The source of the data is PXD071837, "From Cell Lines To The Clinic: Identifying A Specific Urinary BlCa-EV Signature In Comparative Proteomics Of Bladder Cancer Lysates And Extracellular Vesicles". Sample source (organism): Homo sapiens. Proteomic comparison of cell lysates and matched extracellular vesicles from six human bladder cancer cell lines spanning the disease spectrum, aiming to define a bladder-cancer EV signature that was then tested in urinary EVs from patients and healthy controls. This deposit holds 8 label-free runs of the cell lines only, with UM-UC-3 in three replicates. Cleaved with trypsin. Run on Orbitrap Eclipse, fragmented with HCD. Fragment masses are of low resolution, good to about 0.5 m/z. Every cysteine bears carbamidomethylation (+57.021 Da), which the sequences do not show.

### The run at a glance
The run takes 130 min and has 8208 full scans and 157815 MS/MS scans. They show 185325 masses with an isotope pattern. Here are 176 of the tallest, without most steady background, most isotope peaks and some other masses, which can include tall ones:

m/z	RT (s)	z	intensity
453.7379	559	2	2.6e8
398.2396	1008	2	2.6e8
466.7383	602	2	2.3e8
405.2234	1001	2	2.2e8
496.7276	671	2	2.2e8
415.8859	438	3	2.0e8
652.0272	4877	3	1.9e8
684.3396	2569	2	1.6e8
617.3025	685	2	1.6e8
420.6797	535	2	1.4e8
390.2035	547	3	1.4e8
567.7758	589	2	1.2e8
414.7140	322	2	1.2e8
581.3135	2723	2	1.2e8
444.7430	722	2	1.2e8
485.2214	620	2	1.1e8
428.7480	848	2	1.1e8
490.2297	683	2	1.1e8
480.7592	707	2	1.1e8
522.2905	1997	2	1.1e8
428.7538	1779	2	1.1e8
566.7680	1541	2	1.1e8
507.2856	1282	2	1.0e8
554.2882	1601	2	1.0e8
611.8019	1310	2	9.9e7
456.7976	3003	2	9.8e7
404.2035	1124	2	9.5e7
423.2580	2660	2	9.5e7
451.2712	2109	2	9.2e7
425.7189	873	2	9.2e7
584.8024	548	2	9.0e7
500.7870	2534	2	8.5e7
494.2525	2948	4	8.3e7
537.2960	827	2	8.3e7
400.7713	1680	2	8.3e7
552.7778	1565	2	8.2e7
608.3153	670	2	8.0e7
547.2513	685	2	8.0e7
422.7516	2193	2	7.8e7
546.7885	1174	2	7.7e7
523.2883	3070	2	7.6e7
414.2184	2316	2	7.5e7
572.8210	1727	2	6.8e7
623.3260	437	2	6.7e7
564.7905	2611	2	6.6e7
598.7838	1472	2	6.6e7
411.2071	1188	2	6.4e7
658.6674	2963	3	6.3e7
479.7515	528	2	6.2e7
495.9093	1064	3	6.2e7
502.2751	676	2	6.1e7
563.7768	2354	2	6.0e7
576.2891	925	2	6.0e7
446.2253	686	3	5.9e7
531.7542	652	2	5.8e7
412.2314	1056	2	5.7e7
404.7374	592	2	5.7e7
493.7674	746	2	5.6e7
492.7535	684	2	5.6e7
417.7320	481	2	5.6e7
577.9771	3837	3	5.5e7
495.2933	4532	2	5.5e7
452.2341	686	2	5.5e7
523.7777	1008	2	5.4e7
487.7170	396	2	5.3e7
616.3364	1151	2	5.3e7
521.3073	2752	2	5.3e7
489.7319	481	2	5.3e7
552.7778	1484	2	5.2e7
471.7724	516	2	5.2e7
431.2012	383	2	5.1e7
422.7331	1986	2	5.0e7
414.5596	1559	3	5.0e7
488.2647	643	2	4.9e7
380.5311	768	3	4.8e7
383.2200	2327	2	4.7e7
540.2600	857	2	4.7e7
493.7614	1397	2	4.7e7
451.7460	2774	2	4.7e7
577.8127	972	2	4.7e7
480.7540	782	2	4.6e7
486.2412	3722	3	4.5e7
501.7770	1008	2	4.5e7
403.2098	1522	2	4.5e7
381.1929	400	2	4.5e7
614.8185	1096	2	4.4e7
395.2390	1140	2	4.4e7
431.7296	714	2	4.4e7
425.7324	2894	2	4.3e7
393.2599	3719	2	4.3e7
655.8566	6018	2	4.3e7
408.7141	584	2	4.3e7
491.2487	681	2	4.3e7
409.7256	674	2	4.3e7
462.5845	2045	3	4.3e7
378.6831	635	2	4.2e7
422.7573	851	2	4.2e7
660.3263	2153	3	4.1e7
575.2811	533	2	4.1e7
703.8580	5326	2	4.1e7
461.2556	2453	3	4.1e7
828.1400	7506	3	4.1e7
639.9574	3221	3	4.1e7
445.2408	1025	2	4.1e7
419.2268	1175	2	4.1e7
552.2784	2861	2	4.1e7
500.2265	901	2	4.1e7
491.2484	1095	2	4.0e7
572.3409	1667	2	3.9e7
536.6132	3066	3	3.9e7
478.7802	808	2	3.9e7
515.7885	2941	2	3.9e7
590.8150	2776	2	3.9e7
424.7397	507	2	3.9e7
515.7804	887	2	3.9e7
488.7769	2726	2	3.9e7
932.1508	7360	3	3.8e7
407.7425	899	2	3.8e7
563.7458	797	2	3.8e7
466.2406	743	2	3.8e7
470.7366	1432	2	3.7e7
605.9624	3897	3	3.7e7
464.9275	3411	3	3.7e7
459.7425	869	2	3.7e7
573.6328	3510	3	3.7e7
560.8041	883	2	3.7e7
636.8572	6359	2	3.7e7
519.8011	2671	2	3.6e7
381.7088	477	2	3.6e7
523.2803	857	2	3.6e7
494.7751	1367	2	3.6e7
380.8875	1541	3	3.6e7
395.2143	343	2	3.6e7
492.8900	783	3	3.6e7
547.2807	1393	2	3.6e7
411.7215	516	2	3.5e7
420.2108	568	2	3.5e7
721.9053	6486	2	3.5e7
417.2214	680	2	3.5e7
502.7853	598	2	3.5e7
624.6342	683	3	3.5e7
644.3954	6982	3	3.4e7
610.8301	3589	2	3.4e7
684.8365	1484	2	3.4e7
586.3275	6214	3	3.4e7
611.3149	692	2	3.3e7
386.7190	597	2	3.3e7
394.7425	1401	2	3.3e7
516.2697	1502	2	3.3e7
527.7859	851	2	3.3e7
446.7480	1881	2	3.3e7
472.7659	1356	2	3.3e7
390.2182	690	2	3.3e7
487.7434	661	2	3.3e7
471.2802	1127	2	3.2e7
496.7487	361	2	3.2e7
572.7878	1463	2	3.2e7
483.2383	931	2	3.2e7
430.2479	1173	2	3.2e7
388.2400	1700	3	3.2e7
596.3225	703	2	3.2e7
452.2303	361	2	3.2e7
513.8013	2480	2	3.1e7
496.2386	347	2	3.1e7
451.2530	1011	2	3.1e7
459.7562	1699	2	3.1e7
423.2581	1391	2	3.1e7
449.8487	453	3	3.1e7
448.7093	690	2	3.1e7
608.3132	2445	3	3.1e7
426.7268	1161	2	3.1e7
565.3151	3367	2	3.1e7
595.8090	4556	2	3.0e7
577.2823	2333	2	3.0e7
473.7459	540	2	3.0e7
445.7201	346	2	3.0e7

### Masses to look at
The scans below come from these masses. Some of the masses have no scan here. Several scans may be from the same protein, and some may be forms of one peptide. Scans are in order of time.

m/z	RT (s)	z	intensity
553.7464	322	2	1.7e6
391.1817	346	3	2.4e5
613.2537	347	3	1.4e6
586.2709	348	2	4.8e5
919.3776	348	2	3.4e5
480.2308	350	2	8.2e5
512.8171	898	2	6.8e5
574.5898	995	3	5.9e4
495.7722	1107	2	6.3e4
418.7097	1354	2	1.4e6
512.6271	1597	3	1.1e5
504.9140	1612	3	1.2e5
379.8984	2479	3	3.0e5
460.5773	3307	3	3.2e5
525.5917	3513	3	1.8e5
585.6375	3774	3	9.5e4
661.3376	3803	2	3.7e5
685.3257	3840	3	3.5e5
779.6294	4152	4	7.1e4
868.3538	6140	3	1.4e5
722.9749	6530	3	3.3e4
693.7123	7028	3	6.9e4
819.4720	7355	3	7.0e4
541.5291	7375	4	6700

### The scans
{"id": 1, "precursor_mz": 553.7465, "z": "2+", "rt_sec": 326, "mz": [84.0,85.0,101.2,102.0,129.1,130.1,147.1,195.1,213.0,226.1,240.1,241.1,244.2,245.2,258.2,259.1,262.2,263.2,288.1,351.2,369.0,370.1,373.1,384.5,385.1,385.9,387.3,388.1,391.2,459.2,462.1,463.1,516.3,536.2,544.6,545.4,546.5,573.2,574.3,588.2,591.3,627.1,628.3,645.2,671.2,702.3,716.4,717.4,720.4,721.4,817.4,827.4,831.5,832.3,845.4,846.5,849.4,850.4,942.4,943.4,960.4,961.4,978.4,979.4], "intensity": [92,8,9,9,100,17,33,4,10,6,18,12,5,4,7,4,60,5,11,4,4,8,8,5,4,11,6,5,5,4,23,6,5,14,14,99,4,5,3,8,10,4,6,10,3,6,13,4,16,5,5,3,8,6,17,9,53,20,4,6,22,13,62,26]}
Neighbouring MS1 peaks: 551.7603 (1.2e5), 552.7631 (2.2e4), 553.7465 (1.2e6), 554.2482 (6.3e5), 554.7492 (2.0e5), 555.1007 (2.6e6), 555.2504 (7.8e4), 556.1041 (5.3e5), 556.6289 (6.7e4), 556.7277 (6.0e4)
Best candidate: KEEEEAEDK
Certainty: very strong
Protein: Calreticulin (CALR, P27797)
Fragment matches:
mz,ion
101.2,a1
129.1,y1-H2O
147.1,y1
240.1,b2-H2O
244.2,y2-H2O
258.2,b2
262.2,y2
370.1,b3-NH3
387.3,b3
391.2,y3
462.1,y4
463.1,y4 isotope
516.3,b4
544.6,p-H2O++
573.2,y5-H2O
591.3,y5
628.3,b5-NH3
645.2,b5
702.3,y6-H2O
716.4,b6
717.4,b6 isotope
720.4,y6
721.4,y6 isotope
817.4,a7
827.4,b7-H2O
831.5,y7-H2O
845.4,b7
846.5,b7 isotope
849.4,y7
850.4,y7 isotope
942.4,b8-H2O
943.4,b8-NH3
960.4,b8
978.4,y8
979.4,y8 isotope

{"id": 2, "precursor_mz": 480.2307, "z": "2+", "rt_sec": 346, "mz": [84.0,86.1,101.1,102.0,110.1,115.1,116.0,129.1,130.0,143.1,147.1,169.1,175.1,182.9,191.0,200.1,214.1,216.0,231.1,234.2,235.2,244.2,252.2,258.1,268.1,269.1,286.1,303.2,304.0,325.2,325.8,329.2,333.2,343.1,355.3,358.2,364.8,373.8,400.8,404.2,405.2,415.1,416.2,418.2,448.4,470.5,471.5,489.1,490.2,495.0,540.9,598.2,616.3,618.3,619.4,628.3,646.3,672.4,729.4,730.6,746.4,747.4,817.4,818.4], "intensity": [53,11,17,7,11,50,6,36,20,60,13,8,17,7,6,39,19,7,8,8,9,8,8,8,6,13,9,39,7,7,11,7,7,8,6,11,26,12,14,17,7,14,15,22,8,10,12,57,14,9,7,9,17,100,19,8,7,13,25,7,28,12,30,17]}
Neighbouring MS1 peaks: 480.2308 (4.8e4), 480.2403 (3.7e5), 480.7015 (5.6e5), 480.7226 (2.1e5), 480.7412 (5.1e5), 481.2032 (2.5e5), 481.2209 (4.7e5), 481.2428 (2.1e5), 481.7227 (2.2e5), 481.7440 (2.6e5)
Best candidate: AAAQEADGAR
Certainty: very strong
Protein: Putative lipid scramblase CLPTM1 (CLPTM1, O96005)
Fragment matches:
mz,ion
115.1,a2
143.1,b2
175.1,y1
214.1,b3
286.1,y3-NH3
303.2,y3
325.2,b4-NH3
373.8,y7++
418.2,y4
471.5,p-H2O++
489.1,y5
490.2,y5 isotope
618.3,y6
619.4,y6 isotope
729.4,y7-NH3
746.4,y7
747.4,y7 isotope
817.4,y8
818.4,y8 isotope

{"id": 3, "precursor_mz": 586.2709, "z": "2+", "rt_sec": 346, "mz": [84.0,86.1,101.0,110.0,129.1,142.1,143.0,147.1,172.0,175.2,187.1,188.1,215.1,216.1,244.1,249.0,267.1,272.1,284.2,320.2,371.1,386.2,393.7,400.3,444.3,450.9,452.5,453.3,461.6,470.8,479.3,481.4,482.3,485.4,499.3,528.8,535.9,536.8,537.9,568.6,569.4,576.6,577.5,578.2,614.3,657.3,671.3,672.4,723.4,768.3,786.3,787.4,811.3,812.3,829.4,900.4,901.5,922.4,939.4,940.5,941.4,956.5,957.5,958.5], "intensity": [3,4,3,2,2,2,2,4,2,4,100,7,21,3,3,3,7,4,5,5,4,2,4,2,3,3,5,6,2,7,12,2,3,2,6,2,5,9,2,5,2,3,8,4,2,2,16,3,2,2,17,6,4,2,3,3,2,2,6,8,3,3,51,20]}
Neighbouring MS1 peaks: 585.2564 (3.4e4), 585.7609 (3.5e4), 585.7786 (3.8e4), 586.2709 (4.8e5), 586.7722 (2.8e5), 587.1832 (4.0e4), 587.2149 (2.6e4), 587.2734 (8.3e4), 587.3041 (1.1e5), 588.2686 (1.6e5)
Best candidate: TIGNN[+0.9840]GDQSHK
Certainty: very strong
Protein: Dehydrogenase/reductase SDR family member 7 (DHRS7, Q9Y394)
Fragment matches:
mz,ion
86.1,immonium L/I
110.0,immonium H
129.1,y1-H2O
147.1,y1
187.1,a2
215.1,b2
244.1,a3
272.1,b3
284.2,y2
371.1,y3
386.2,b4
393.7,y7++
479.3,y9++
482.3,y4-NH3
499.3,y4
614.3,y5
671.3,y6
672.4,y6 isotope
768.3,y7-H2O
786.3,y7
787.4,y7 isotope
900.4,y8
901.5,y8 isotope
939.4,y9-H2O
940.5,y9-NH3
941.4,y9-NH3 isotope
957.5,y9
958.5,y9 isotope

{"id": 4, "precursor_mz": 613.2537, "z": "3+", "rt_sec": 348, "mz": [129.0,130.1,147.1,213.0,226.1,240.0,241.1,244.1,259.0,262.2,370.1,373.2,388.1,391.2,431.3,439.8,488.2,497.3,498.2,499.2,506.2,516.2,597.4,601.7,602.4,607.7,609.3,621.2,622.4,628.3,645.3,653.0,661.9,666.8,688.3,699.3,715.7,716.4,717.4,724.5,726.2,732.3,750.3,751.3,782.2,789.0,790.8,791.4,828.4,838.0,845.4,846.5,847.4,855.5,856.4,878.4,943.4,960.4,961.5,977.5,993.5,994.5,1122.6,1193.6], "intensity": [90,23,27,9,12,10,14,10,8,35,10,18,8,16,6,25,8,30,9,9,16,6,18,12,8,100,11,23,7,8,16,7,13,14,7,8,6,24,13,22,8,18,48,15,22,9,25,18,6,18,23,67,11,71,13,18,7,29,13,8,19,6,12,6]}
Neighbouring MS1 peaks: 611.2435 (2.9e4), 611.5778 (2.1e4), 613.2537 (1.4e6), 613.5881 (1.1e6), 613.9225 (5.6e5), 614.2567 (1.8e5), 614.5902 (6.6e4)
Compared with scan 1, the neutral mass is about 731.26 Da heavier. Shared peaks include that scan's b4, b5, b6, b7, b8, y1, y2 and y3. Moved by the same mass: that scan's y4 to 1193.6 (y10 here).
Best candidate: KEEEEAEDKEDDEDK
Certainty: very strong
Protein: Calreticulin (CALR, P27797)
Fragment matches:
mz,ion
147.1,y1
244.1,y2-H2O
262.2,y2
373.2,y3-H2O
391.2,y3
439.8,y7++
497.3,y8++
506.2,y4
516.2,b4
597.4,y10++
609.3,b10++
621.2,y5
622.4,y5 isotope
628.3,b5-NH3
645.3,b5
653.0,y11-H2O++
661.9,y11++
666.8,b11++
688.3,a6
699.3,b6-NH3
716.4,b6
717.4,b6 isotope
724.5,b12++
726.2,y12++
732.3,y6-H2O
750.3,y6
751.3,y6 isotope
789.0,b13++
790.8,y13++
828.4,b7-NH3
845.4,b7
846.5,b14++
855.5,y14++
878.4,y7
943.4,b8-NH3
960.4,b8
961.5,b8 isotope
993.5,y8
994.5,y8 isotope
1122.6,y9
1193.6,y10

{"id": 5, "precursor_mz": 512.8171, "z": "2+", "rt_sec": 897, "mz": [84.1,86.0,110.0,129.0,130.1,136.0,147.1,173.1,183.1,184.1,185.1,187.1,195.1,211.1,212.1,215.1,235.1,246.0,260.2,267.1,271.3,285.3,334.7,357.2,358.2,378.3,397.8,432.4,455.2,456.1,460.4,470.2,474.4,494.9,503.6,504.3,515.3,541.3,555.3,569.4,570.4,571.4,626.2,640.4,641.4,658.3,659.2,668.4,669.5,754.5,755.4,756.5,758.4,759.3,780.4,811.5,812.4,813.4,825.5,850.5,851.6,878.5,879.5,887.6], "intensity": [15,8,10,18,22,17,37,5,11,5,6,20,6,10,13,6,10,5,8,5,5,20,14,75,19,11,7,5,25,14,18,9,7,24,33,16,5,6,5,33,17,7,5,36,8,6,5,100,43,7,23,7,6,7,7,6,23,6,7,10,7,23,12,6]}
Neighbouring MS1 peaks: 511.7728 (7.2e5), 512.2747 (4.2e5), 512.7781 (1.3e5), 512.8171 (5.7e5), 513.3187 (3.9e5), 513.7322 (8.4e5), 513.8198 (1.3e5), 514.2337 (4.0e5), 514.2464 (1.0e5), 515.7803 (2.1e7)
Best candidate: RGQQVVPLK
Certainty: strong
Protein: Periplakin (PPL, O60437)
Fragment matches:
mz,ion
86.0,immonium L/I
129.0,a1 or y1-H2O
130.1,y1-NH3
147.1,y1
260.2,y2
285.3,b5++
334.7,b6++
357.2,y3
358.2,y3 isotope
470.2,b4
503.6,p-H2O++
541.3,a5
555.3,y5
569.4,b5
668.4,b6
669.5,b6 isotope
811.5,y7
850.5,a8 or y8-H2O
878.5,b8
879.5,b8 isotope

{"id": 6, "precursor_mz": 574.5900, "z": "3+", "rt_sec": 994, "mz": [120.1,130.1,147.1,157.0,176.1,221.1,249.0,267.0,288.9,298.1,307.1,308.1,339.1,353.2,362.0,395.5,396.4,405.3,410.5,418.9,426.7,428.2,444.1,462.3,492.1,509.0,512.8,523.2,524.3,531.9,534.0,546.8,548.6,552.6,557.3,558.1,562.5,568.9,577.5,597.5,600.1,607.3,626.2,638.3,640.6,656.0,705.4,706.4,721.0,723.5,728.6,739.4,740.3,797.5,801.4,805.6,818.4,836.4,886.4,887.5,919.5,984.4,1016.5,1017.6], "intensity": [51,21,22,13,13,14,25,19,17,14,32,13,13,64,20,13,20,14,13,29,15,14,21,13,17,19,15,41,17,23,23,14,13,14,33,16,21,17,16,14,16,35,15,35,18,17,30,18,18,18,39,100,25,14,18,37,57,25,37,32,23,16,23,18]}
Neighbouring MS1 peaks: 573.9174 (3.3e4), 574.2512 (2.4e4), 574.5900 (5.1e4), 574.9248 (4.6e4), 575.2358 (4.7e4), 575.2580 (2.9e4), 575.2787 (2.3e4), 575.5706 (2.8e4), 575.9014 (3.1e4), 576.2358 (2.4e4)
Best candidate: EHGRNELFTDSECK
Certainty: very strong
Protein: Malonyl-CoA decarboxylase, mitochondrial (MLYCD, O95822)
Fragment matches:
mz,ion
120.1,immonium F
130.1,y1-NH3
147.1,y1
307.1,y2
418.9,b7++
523.2,y4
524.3,y4 isotope
568.9,p-H2O+++
638.3,y5
728.6,y12++
739.4,y6
740.3,y6 isotope
818.4,b7-H2O
836.4,b7
886.4,y7

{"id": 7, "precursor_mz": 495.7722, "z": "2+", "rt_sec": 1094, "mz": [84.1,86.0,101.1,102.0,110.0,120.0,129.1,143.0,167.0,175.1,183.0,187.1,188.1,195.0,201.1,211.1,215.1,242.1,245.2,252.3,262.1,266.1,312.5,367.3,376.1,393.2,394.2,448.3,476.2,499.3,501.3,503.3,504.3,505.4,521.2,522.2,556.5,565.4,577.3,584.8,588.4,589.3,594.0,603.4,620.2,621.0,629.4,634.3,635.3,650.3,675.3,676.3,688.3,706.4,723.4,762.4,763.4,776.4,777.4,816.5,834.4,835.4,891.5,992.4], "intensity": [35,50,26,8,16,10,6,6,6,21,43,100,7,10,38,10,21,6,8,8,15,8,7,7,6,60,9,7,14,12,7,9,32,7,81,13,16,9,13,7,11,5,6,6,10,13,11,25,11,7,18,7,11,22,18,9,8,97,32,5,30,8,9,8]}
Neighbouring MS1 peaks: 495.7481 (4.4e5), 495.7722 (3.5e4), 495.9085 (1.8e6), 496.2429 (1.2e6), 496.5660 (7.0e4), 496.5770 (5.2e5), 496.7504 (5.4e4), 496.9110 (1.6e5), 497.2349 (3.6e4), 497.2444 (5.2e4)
Best candidate: VGAEFQALR
Certainty: moderate
Protein: E3 ubiquitin-protein ligase TRIM7 (TRIM7, Q9C029), if the peptide is right
Fragment matches:
mz,ion
86.0,immonium L/I
120.0,immonium F
129.1,a2
175.1,y1
476.2,a5
504.3,b5
505.4,b5 isotope
634.3,y5
635.3,y5 isotope
675.3,a7
834.4,y7
835.4,y7 isotope
891.5,y8

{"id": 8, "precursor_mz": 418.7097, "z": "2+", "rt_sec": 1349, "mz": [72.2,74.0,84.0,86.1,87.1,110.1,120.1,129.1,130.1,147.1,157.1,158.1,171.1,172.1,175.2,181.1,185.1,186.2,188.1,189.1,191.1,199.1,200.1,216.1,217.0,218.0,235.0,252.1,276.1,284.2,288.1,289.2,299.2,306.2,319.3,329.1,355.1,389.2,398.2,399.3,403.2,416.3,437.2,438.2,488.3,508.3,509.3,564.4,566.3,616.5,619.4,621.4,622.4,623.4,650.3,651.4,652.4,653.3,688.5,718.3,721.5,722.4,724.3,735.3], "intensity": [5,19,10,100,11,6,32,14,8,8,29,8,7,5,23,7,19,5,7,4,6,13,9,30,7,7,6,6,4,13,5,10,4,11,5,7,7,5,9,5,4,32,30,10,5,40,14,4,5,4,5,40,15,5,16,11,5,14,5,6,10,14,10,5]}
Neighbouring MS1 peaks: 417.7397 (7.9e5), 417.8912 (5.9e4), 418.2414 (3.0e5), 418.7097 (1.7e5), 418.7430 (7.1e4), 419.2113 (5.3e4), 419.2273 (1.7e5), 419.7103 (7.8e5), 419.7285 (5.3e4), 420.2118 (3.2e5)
Best candidate: unidentified

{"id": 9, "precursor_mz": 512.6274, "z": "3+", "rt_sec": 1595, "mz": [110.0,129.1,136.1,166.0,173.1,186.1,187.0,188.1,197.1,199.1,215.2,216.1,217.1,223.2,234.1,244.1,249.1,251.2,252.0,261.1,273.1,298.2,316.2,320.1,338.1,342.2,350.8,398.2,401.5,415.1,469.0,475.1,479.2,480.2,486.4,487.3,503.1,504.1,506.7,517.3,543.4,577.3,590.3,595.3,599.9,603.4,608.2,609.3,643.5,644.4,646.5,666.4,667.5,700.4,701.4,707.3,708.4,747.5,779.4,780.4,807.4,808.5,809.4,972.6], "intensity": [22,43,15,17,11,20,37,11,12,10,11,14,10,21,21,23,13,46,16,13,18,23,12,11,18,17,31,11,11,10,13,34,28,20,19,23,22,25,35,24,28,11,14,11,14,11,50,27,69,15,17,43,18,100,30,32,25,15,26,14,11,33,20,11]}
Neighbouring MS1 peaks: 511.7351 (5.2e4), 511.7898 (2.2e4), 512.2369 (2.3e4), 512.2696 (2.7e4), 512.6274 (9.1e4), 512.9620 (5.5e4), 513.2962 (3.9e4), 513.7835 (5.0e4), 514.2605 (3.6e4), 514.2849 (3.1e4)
Best candidate: IHSLLSGKPVQSGGR
Certainty: very strong
Protein: mRNA export factor GLE1 (GLE1, Q53GS7)
Fragment matches:
mz,ion
110.0,immonium H
223.2,a2
251.2,b2
320.1,b3-H2O
338.1,b3
350.8,y7++
415.1,y8++
475.1,y14+++
504.1,y5
506.7,p-H2O+++
543.4,y11++
599.9,y12++
603.4,y6
643.5,y13++
700.4,y7
701.4,y7 isotope
972.6,y10

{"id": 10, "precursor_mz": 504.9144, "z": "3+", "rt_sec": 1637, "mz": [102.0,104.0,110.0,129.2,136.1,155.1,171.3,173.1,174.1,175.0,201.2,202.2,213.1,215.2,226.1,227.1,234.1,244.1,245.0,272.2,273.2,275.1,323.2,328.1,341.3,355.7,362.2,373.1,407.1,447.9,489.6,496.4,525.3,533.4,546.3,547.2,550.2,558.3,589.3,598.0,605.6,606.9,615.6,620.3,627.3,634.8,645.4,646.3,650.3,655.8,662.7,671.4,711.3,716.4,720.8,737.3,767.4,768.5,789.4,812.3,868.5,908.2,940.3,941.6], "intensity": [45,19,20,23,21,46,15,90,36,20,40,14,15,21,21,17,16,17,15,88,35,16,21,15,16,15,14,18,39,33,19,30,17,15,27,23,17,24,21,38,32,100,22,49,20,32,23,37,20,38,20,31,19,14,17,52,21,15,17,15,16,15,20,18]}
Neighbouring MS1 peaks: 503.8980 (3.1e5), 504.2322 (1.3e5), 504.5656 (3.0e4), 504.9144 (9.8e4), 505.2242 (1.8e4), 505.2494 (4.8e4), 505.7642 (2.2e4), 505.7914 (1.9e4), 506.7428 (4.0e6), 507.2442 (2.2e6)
Best candidate: HHASLVMSQDPYK
Certainty: very strong
Protein: Guanine nucleotide-binding protein subunit alpha-15 (GNA15, P30679)
Fragment matches:
mz,ion
104.0,immonium M
110.0,immonium H
136.1,immonium Y
275.1,b2
323.2,b6++
328.1,b3-H2O
407.1,y3
496.4,b9++
546.3,b5
620.3,y11++
627.3,b6-H2O
645.4,b6
650.3,y5
737.3,y6
868.5,y7

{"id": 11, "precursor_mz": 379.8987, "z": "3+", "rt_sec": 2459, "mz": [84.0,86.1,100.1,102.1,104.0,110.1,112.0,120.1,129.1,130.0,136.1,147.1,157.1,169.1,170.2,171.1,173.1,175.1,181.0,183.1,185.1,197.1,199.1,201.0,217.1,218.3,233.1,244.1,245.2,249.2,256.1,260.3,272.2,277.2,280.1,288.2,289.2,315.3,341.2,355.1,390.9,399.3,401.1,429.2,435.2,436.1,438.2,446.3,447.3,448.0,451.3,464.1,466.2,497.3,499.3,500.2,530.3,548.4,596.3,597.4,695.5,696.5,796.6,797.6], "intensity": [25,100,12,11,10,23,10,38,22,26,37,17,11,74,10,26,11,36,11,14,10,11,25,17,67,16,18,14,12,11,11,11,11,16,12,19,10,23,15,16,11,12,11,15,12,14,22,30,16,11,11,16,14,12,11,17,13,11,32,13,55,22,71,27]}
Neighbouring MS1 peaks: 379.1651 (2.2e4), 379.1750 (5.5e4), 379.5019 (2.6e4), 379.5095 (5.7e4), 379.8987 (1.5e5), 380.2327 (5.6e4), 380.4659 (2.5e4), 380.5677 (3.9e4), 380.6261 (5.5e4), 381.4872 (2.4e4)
Best candidate: IMPTVVRPPK
Certainty: very strong
Protein: Polyamine-transporting ATPase 13A3 (ATP13A3, Q9H7F0)
Fragment matches:
mz,ion
86.1,immonium L/I
104.0,immonium M
129.1,y1-H2O
147.1,y1
217.1,a2
244.1,y2
341.2,y3
497.3,y4
596.3,y5
597.4,y5 isotope
695.5,y6
696.5,y6 isotope
796.6,y7

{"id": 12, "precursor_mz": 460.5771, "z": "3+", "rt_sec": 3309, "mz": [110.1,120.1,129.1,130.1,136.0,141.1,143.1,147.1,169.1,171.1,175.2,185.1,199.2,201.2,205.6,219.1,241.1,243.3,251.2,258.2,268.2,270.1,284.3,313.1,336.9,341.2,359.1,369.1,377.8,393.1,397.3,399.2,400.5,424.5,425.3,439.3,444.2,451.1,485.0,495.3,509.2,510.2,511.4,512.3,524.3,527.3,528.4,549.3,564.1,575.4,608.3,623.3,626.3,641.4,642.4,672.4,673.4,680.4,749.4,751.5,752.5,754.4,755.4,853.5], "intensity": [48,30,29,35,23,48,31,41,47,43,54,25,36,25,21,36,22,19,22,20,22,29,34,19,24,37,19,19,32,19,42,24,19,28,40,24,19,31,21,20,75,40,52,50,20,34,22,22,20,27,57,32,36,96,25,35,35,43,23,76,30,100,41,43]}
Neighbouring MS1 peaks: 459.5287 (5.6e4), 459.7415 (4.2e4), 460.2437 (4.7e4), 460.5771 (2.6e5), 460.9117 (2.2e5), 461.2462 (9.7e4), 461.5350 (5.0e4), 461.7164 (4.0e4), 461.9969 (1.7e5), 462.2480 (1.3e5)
Best candidate: QETPAVLEDLHK
Certainty: very strong
Protein: Polyamine-transporting ATPase 13A3 (ATP13A3, Q9H7F0)
Fragment matches:
mz,ion
110.1,immonium H
129.1,y1-H2O
147.1,y1
241.1,b2-NH3
258.2,b2
284.3,y2
341.2,b3-H2O or y9+++
359.1,b3
377.8,y6++
397.3,y3
439.3,b4-NH3
495.3,y4-NH3
509.2,b5-H2O
511.4,y9++
512.3,y4
527.3,b5
626.3,b6 or y11++
641.4,y5
642.4,y5 isotope
754.4,y6
755.4,y6 isotope
853.5,y7

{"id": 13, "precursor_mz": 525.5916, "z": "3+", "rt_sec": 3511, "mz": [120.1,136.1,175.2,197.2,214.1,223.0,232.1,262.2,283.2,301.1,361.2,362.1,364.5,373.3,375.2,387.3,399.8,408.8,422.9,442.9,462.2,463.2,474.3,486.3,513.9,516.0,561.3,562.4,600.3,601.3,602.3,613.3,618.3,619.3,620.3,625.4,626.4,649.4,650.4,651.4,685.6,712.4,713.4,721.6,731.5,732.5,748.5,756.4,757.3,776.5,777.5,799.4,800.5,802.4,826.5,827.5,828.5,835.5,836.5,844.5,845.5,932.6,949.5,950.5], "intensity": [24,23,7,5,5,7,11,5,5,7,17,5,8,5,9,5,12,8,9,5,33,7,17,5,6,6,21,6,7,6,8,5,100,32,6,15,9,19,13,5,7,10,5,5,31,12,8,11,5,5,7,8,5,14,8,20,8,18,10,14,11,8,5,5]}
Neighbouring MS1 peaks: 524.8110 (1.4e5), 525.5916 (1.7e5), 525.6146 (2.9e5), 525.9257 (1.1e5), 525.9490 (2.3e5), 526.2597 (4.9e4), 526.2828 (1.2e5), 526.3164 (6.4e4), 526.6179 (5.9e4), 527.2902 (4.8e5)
Best candidate: FALHSGYSSYSLSR
Certainty: very strong
Protein: Low-density lipoprotein receptor-related protein 11 (LRP11, Q86VZ4)
Fragment matches:
mz,ion
120.1,immonium F
136.1,immonium Y
175.2,y1
262.2,y2
375.2,y3
462.2,y4
463.2,y4 isotope
613.3,b6
625.4,y5
712.4,y6
713.4,y6 isotope
776.5,b7
799.4,y7
800.5,y7 isotope
950.5,b9

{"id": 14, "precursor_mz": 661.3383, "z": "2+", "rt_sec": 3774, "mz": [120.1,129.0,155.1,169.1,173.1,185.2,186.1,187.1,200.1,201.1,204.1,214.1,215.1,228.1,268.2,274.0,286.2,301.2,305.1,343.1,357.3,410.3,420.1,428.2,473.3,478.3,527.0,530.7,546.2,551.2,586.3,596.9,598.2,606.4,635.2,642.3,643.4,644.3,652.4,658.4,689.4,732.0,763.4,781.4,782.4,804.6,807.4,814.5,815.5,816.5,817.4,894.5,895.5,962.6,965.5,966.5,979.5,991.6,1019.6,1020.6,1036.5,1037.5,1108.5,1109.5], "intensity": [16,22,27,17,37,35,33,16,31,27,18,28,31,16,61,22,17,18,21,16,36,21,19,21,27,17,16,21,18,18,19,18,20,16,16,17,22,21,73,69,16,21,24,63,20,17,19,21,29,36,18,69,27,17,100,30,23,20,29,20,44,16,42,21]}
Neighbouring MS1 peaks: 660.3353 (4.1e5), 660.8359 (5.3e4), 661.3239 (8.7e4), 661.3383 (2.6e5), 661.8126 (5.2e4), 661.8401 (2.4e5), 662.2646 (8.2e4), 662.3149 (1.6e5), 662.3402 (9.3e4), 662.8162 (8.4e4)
Best candidate: ATLAALETMDTGK
Certainty: very strong
Protein: Retinaldehyde dehydrogenase 3 (ALDH1A3, P47895)
Fragment matches:
mz,ion
155.1,b2-H2O
173.1,b2
204.1,y2
268.2,b3-H2O
286.2,b3
305.1,y3
357.3,b4
410.3,b5-H2O
420.1,y4
428.2,b5
551.2,y5
763.4,y7-H2O
781.4,y7
782.4,y7 isotope
894.5,y8
895.5,y8 isotope
965.5,y9
966.5,y9 isotope
1036.5,y10
1037.5,y10 isotope

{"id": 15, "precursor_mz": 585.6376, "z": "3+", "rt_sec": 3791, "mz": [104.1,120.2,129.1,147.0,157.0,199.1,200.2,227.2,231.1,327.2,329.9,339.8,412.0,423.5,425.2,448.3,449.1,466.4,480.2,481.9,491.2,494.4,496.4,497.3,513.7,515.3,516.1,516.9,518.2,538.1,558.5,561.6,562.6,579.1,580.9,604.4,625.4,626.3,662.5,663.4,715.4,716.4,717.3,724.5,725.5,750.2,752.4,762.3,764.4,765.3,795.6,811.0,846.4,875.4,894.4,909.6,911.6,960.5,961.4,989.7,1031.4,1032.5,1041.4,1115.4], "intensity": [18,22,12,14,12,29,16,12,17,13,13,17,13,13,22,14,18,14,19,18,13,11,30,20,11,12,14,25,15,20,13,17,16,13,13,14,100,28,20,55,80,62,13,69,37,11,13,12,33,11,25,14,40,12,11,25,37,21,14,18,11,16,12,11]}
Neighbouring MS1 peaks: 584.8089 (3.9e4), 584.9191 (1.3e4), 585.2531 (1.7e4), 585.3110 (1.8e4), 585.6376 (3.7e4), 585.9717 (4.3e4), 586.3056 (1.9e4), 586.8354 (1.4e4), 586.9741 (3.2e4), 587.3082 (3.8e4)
Best candidate: RGLSTAEMNAVEAIHR
Certainty: very strong
Protein: Suppressor of tumorigenicity 7 protein (ST7, Q9NRC1)
Fragment matches:
mz,ion
104.1,immonium M
129.1,a1
327.2,b3
425.2,y3
496.4,y4
515.3,b5
625.4,y5
626.3,y5 isotope
715.4,b7
724.5,y6
725.5,y6 isotope
795.6,y7
846.4,b8
909.6,y8
960.5,b9
961.4,b9 isotope

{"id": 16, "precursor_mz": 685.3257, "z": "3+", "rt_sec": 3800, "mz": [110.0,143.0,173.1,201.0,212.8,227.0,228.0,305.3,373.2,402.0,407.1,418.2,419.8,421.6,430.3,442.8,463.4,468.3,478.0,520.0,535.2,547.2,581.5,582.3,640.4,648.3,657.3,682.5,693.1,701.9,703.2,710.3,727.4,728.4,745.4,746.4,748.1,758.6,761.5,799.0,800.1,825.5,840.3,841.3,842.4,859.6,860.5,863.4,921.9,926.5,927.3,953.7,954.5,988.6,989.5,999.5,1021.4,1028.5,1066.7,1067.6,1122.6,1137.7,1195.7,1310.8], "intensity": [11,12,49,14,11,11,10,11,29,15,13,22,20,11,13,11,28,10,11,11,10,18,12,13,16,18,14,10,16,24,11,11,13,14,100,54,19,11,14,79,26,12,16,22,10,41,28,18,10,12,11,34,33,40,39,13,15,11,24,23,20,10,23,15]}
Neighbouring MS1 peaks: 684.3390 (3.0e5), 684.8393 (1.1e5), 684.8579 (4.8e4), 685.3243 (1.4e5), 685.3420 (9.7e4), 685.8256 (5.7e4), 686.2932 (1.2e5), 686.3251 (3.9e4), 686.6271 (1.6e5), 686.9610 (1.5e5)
Best candidate: LSN[+0.9840]GHAVCLIENPTEENR
Certainty: strong
Protein: Polyamine-transporting ATPase 13A3 (ATP13A3, Q9H7F0)
Fragment matches:
mz,ion
110.0,immonium H
173.1,a2
373.2,b4
418.2,y3
430.3,y7++
468.3,b9-H2O++
547.2,y4
581.5,b6
648.3,y5
727.4,y6-H2O
728.4,y6-NH3 or y12-H2O++
745.4,y6
746.4,y6 isotope
840.3,b8
859.6,y7
860.5,y7 isotope
953.7,b9
988.6,y8
1066.7,b10
1195.7,b11

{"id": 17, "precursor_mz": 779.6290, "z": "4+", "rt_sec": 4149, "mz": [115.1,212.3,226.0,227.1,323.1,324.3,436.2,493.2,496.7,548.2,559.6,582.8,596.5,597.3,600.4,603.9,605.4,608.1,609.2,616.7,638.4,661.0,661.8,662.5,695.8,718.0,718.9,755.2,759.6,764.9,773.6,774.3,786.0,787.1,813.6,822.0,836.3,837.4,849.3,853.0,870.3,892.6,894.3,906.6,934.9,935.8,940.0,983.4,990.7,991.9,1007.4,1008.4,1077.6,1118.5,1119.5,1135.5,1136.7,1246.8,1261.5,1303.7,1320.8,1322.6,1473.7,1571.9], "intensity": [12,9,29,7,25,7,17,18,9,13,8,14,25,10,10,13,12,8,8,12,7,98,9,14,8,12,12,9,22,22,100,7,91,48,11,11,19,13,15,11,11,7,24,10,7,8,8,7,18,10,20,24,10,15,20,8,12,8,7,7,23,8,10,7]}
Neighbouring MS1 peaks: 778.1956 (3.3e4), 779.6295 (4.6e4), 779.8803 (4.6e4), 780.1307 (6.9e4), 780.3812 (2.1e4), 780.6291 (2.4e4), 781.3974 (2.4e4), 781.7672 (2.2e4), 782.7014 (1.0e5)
Best candidate: DKVERPEAGPLQPQPPQIQNGPMN[+0.9840]GCEK
Certainty: strong
Protein: SPATS2-like protein (SPATS2L, Q9NUQ6)
Fragment matches:
mz,ion
436.2,y3
493.2,y4
597.3,b11++
600.4,a5
608.1,y5
661.0,b12++
764.9,b14-NH3++ or b14-H2O++
773.6,b14++
786.0,y14++
822.0,b15++
836.3,y7
837.4,y7 isotope
870.3,b16++
894.3,b25+++
934.9,b17++
1007.4,y9
1118.5,y10-NH3
1135.5,y10
1320.8,b12
1322.6,y24++
1473.7,y13

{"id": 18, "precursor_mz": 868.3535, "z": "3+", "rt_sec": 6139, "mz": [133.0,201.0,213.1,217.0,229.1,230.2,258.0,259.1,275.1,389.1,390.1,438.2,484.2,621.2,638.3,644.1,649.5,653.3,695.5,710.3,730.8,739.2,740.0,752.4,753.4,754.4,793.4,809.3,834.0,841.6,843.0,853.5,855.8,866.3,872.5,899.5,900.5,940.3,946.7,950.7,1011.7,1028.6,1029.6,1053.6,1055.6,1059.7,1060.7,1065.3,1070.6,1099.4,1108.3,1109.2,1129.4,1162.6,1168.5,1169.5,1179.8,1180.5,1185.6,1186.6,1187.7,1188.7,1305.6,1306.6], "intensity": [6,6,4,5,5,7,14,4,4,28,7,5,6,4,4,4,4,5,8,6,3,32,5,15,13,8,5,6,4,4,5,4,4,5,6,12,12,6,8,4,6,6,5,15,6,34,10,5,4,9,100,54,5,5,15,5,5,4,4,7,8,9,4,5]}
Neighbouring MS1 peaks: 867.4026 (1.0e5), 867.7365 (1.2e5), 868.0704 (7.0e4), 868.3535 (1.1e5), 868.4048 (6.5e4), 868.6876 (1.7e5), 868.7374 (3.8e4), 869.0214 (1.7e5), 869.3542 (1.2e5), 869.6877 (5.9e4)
Best candidate: MPCPPECPESLHDLMCQCWR
Certainty: very strong
Protein: Proto-oncogene tyrosine-protein kinase Src (SRC, P12931)
Fragment matches:
mz,ion
201.0,a2
229.1,b2
389.1,b3
390.1,b3 isotope
653.3,y9++
739.2,y17+++
809.3,y5
866.3,y13++
872.5,b7
940.3,y6
946.7,y14++
1053.6,y7
1059.7,y16++
1099.4,y17-H2O++ or y17-NH3++
1108.3,y17++
1168.5,y8
1169.5,y8 isotope
1185.6,b10
1187.7,y18++
1305.6,y9

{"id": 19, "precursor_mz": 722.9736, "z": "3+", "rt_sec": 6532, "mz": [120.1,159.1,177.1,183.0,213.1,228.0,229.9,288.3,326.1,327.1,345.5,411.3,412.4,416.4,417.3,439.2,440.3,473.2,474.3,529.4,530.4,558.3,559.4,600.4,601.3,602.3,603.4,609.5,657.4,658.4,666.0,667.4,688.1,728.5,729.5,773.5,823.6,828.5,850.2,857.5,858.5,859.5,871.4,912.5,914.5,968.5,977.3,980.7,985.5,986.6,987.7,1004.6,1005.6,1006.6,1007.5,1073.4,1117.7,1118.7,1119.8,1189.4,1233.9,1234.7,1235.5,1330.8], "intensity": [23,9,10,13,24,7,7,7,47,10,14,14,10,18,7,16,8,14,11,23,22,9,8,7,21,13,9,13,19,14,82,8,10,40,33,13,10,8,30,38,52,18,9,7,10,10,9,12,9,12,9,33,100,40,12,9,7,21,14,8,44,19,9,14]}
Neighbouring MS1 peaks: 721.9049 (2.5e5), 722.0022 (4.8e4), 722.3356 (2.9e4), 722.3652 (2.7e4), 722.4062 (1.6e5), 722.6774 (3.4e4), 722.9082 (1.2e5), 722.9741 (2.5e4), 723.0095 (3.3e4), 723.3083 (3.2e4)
Best candidate: FMHMFQSSWNDFADFEK
Certainty: weak
Protein: Polyunsaturated fatty acid 5-lipoxygenase (ALOX5, P09917), if the peptide is right
Fragment matches:
mz,ion
120.1,immonium F
159.1,immonium W
416.4,b3
417.3,b3 isotope
609.5,y5
728.5,y12-H2O++
871.4,y7
985.5,y8

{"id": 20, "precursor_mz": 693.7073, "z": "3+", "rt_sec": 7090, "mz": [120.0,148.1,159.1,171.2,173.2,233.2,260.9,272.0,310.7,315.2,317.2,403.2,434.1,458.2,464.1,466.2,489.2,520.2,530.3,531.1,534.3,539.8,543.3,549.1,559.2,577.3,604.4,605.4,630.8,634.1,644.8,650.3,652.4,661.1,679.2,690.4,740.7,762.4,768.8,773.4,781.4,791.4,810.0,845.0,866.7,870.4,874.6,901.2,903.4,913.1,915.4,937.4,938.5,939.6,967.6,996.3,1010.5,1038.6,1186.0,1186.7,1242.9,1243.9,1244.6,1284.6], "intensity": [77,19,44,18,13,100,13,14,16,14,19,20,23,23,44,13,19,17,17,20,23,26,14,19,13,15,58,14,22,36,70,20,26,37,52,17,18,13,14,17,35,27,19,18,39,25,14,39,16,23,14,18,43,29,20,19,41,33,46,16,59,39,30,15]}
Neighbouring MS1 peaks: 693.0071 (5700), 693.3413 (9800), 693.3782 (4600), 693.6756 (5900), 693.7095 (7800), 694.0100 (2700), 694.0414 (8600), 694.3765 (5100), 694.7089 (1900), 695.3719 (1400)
Best candidate: FLN[+0.9840]SGGFIGFATTIHQIVR
Certainty: moderate
Protein: Multifunctional procollagen lysine hydroxylase and glycosyltransferase LH3 (PLOD3, O60568), if the peptide is right
Fragment matches:
mz,ion
120.0,immonium F
233.2,a2
434.1,y7++
520.2,y9++ or b5
539.8,y15+++
577.3,b6
644.8,y18+++
652.4,y5
866.7,y7
967.6,y8
1038.6,y9
1186.0,y10
1242.9,y11
1243.9,y11 isotope

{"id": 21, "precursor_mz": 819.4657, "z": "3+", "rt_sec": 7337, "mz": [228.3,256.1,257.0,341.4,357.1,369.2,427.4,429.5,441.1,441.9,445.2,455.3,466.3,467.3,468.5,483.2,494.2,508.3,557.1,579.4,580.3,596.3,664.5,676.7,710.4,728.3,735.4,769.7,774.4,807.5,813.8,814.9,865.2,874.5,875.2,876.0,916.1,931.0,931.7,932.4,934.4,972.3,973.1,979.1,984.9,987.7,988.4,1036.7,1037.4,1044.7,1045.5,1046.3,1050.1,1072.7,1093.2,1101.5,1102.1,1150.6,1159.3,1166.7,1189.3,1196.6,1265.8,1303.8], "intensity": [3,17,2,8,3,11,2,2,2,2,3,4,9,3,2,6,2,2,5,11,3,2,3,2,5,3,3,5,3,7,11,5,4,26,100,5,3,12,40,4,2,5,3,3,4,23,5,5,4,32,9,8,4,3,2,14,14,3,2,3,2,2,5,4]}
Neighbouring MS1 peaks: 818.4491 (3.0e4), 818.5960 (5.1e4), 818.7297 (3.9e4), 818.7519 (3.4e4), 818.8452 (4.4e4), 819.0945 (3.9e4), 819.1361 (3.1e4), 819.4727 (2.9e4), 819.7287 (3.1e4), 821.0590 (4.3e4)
Best candidate: AAILNLLPITSYPRPQVTWFR
Certainty: strong
Protein: Protein sidekick-1 (SDK1, Q7Z5N4)
Fragment matches:
mz,ion
256.1,b3
369.2,b4
466.3,b5-NH3
483.2,b5
508.3,y3
579.4,b6-NH3
580.3,b6-NH3 isotope
596.3,b6
813.8,p-H2O+++
874.5,y14++
875.2,b16++
931.0,y15++
987.7,y16++
1044.7,y17++
1101.5,y18++

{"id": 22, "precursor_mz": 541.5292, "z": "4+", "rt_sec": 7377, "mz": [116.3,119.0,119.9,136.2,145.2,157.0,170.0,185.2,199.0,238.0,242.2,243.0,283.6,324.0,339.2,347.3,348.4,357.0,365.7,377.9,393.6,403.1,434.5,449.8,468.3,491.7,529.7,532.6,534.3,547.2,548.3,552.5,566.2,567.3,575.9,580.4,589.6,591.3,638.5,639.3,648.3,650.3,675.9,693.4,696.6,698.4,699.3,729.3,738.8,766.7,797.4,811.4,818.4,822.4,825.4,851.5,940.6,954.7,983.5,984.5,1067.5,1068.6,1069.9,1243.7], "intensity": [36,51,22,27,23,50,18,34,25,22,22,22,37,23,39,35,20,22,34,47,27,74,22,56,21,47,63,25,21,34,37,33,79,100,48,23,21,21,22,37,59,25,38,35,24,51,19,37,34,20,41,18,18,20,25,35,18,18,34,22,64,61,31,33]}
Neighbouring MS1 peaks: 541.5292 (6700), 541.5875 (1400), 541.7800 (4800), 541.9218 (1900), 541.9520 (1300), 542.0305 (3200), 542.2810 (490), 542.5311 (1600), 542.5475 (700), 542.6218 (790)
Best candidate: LPQLVDMAAQIASGMAYVER
Certainty: strong
Protein: Proto-oncogene tyrosine-protein kinase Src (SRC, P12931)
Fragment matches:
mz,ion
136.2,immonium Y
157.0,y1-H2O
283.6,y4++
339.2,b3
403.1,y3
534.3,b5-NH3 or b10++
566.2,y4
591.3,b11++
648.3,y12++
698.4,b14++
797.4,b7
825.4,y7
983.5,y9
984.5,y9 isotope
1067.5,b10

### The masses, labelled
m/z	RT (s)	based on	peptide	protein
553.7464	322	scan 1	KEEEEAEDK	CALR
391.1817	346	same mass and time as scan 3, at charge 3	TIGNN[+0.9840]GDQSHK	DHRS7
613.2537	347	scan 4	KEEEEAEDKEDDEDK	CALR
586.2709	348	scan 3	TIGNN[+0.9840]GDQSHK	DHRS7
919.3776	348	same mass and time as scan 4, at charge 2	KEEEEAEDKEDDEDK	CALR
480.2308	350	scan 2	AAAQEADGAR	CLPTM1
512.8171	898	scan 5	RGQQVVPLK	PPL
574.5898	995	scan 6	EHGRNELFTDSECK	MLYCD
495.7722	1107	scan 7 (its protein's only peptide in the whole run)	VGAEFQALR (uncertain)	TRIM7, if the peptide is right (rests on one peptide)
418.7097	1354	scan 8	not assigned	-
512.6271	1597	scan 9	IHSLLSGKPVQSGGR	GLE1
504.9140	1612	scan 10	HHASLVMSQDPYK	GNA15
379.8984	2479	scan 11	IMPTVVRPPK	ATP13A3
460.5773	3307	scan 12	QETPAVLEDLHK	ATP13A3
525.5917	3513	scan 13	FALHSGYSSYSLSR	LRP11
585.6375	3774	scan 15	RGLSTAEMNAVEAIHR	ST7
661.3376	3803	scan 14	ATLAALETMDTGK	ALDH1A3
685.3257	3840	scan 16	LSN[+0.9840]GHAVCLIENPTEENR	ATP13A3
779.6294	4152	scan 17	DKVERPEAGPLQPQPPQIQNGPMN[+0.9840]GCEK	SPATS2L
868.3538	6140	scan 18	MPCPPECPESLHDLMCQCWR	SRC
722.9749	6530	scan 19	FMHMFQSSWNDFADFEK (only a guess)	ALOX5, if the peptide is right
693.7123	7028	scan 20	FLN[+0.9840]SGGFIGFATTIHQIVR (uncertain)	PLOD3, if the peptide is right
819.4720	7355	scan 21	AAILNLLPITSYPRPQVTWFR	SDK1
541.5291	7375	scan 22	LPQLVDMAAQIASGMAYVER	SRC

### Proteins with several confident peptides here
- Scans 1 and 4: 2 peptides of Calreticulin (CALR, P27797). These scans cover residues 377-391 of its 417 residues.
- Scans 11, 12 and 16: 3 peptides of Polyamine-transporting ATPase 13A3 (ATP13A3, Q9H7F0). These scans cover residues 106-123, 586-595 and 728-739 of its 1226 residues.
- Scans 18 and 22: 2 peptides of Proto-oncogene tyrosine-protein kinase Src (SRC, P12931). These scans cover residues 363-382 and 484-503 of its 536 residues.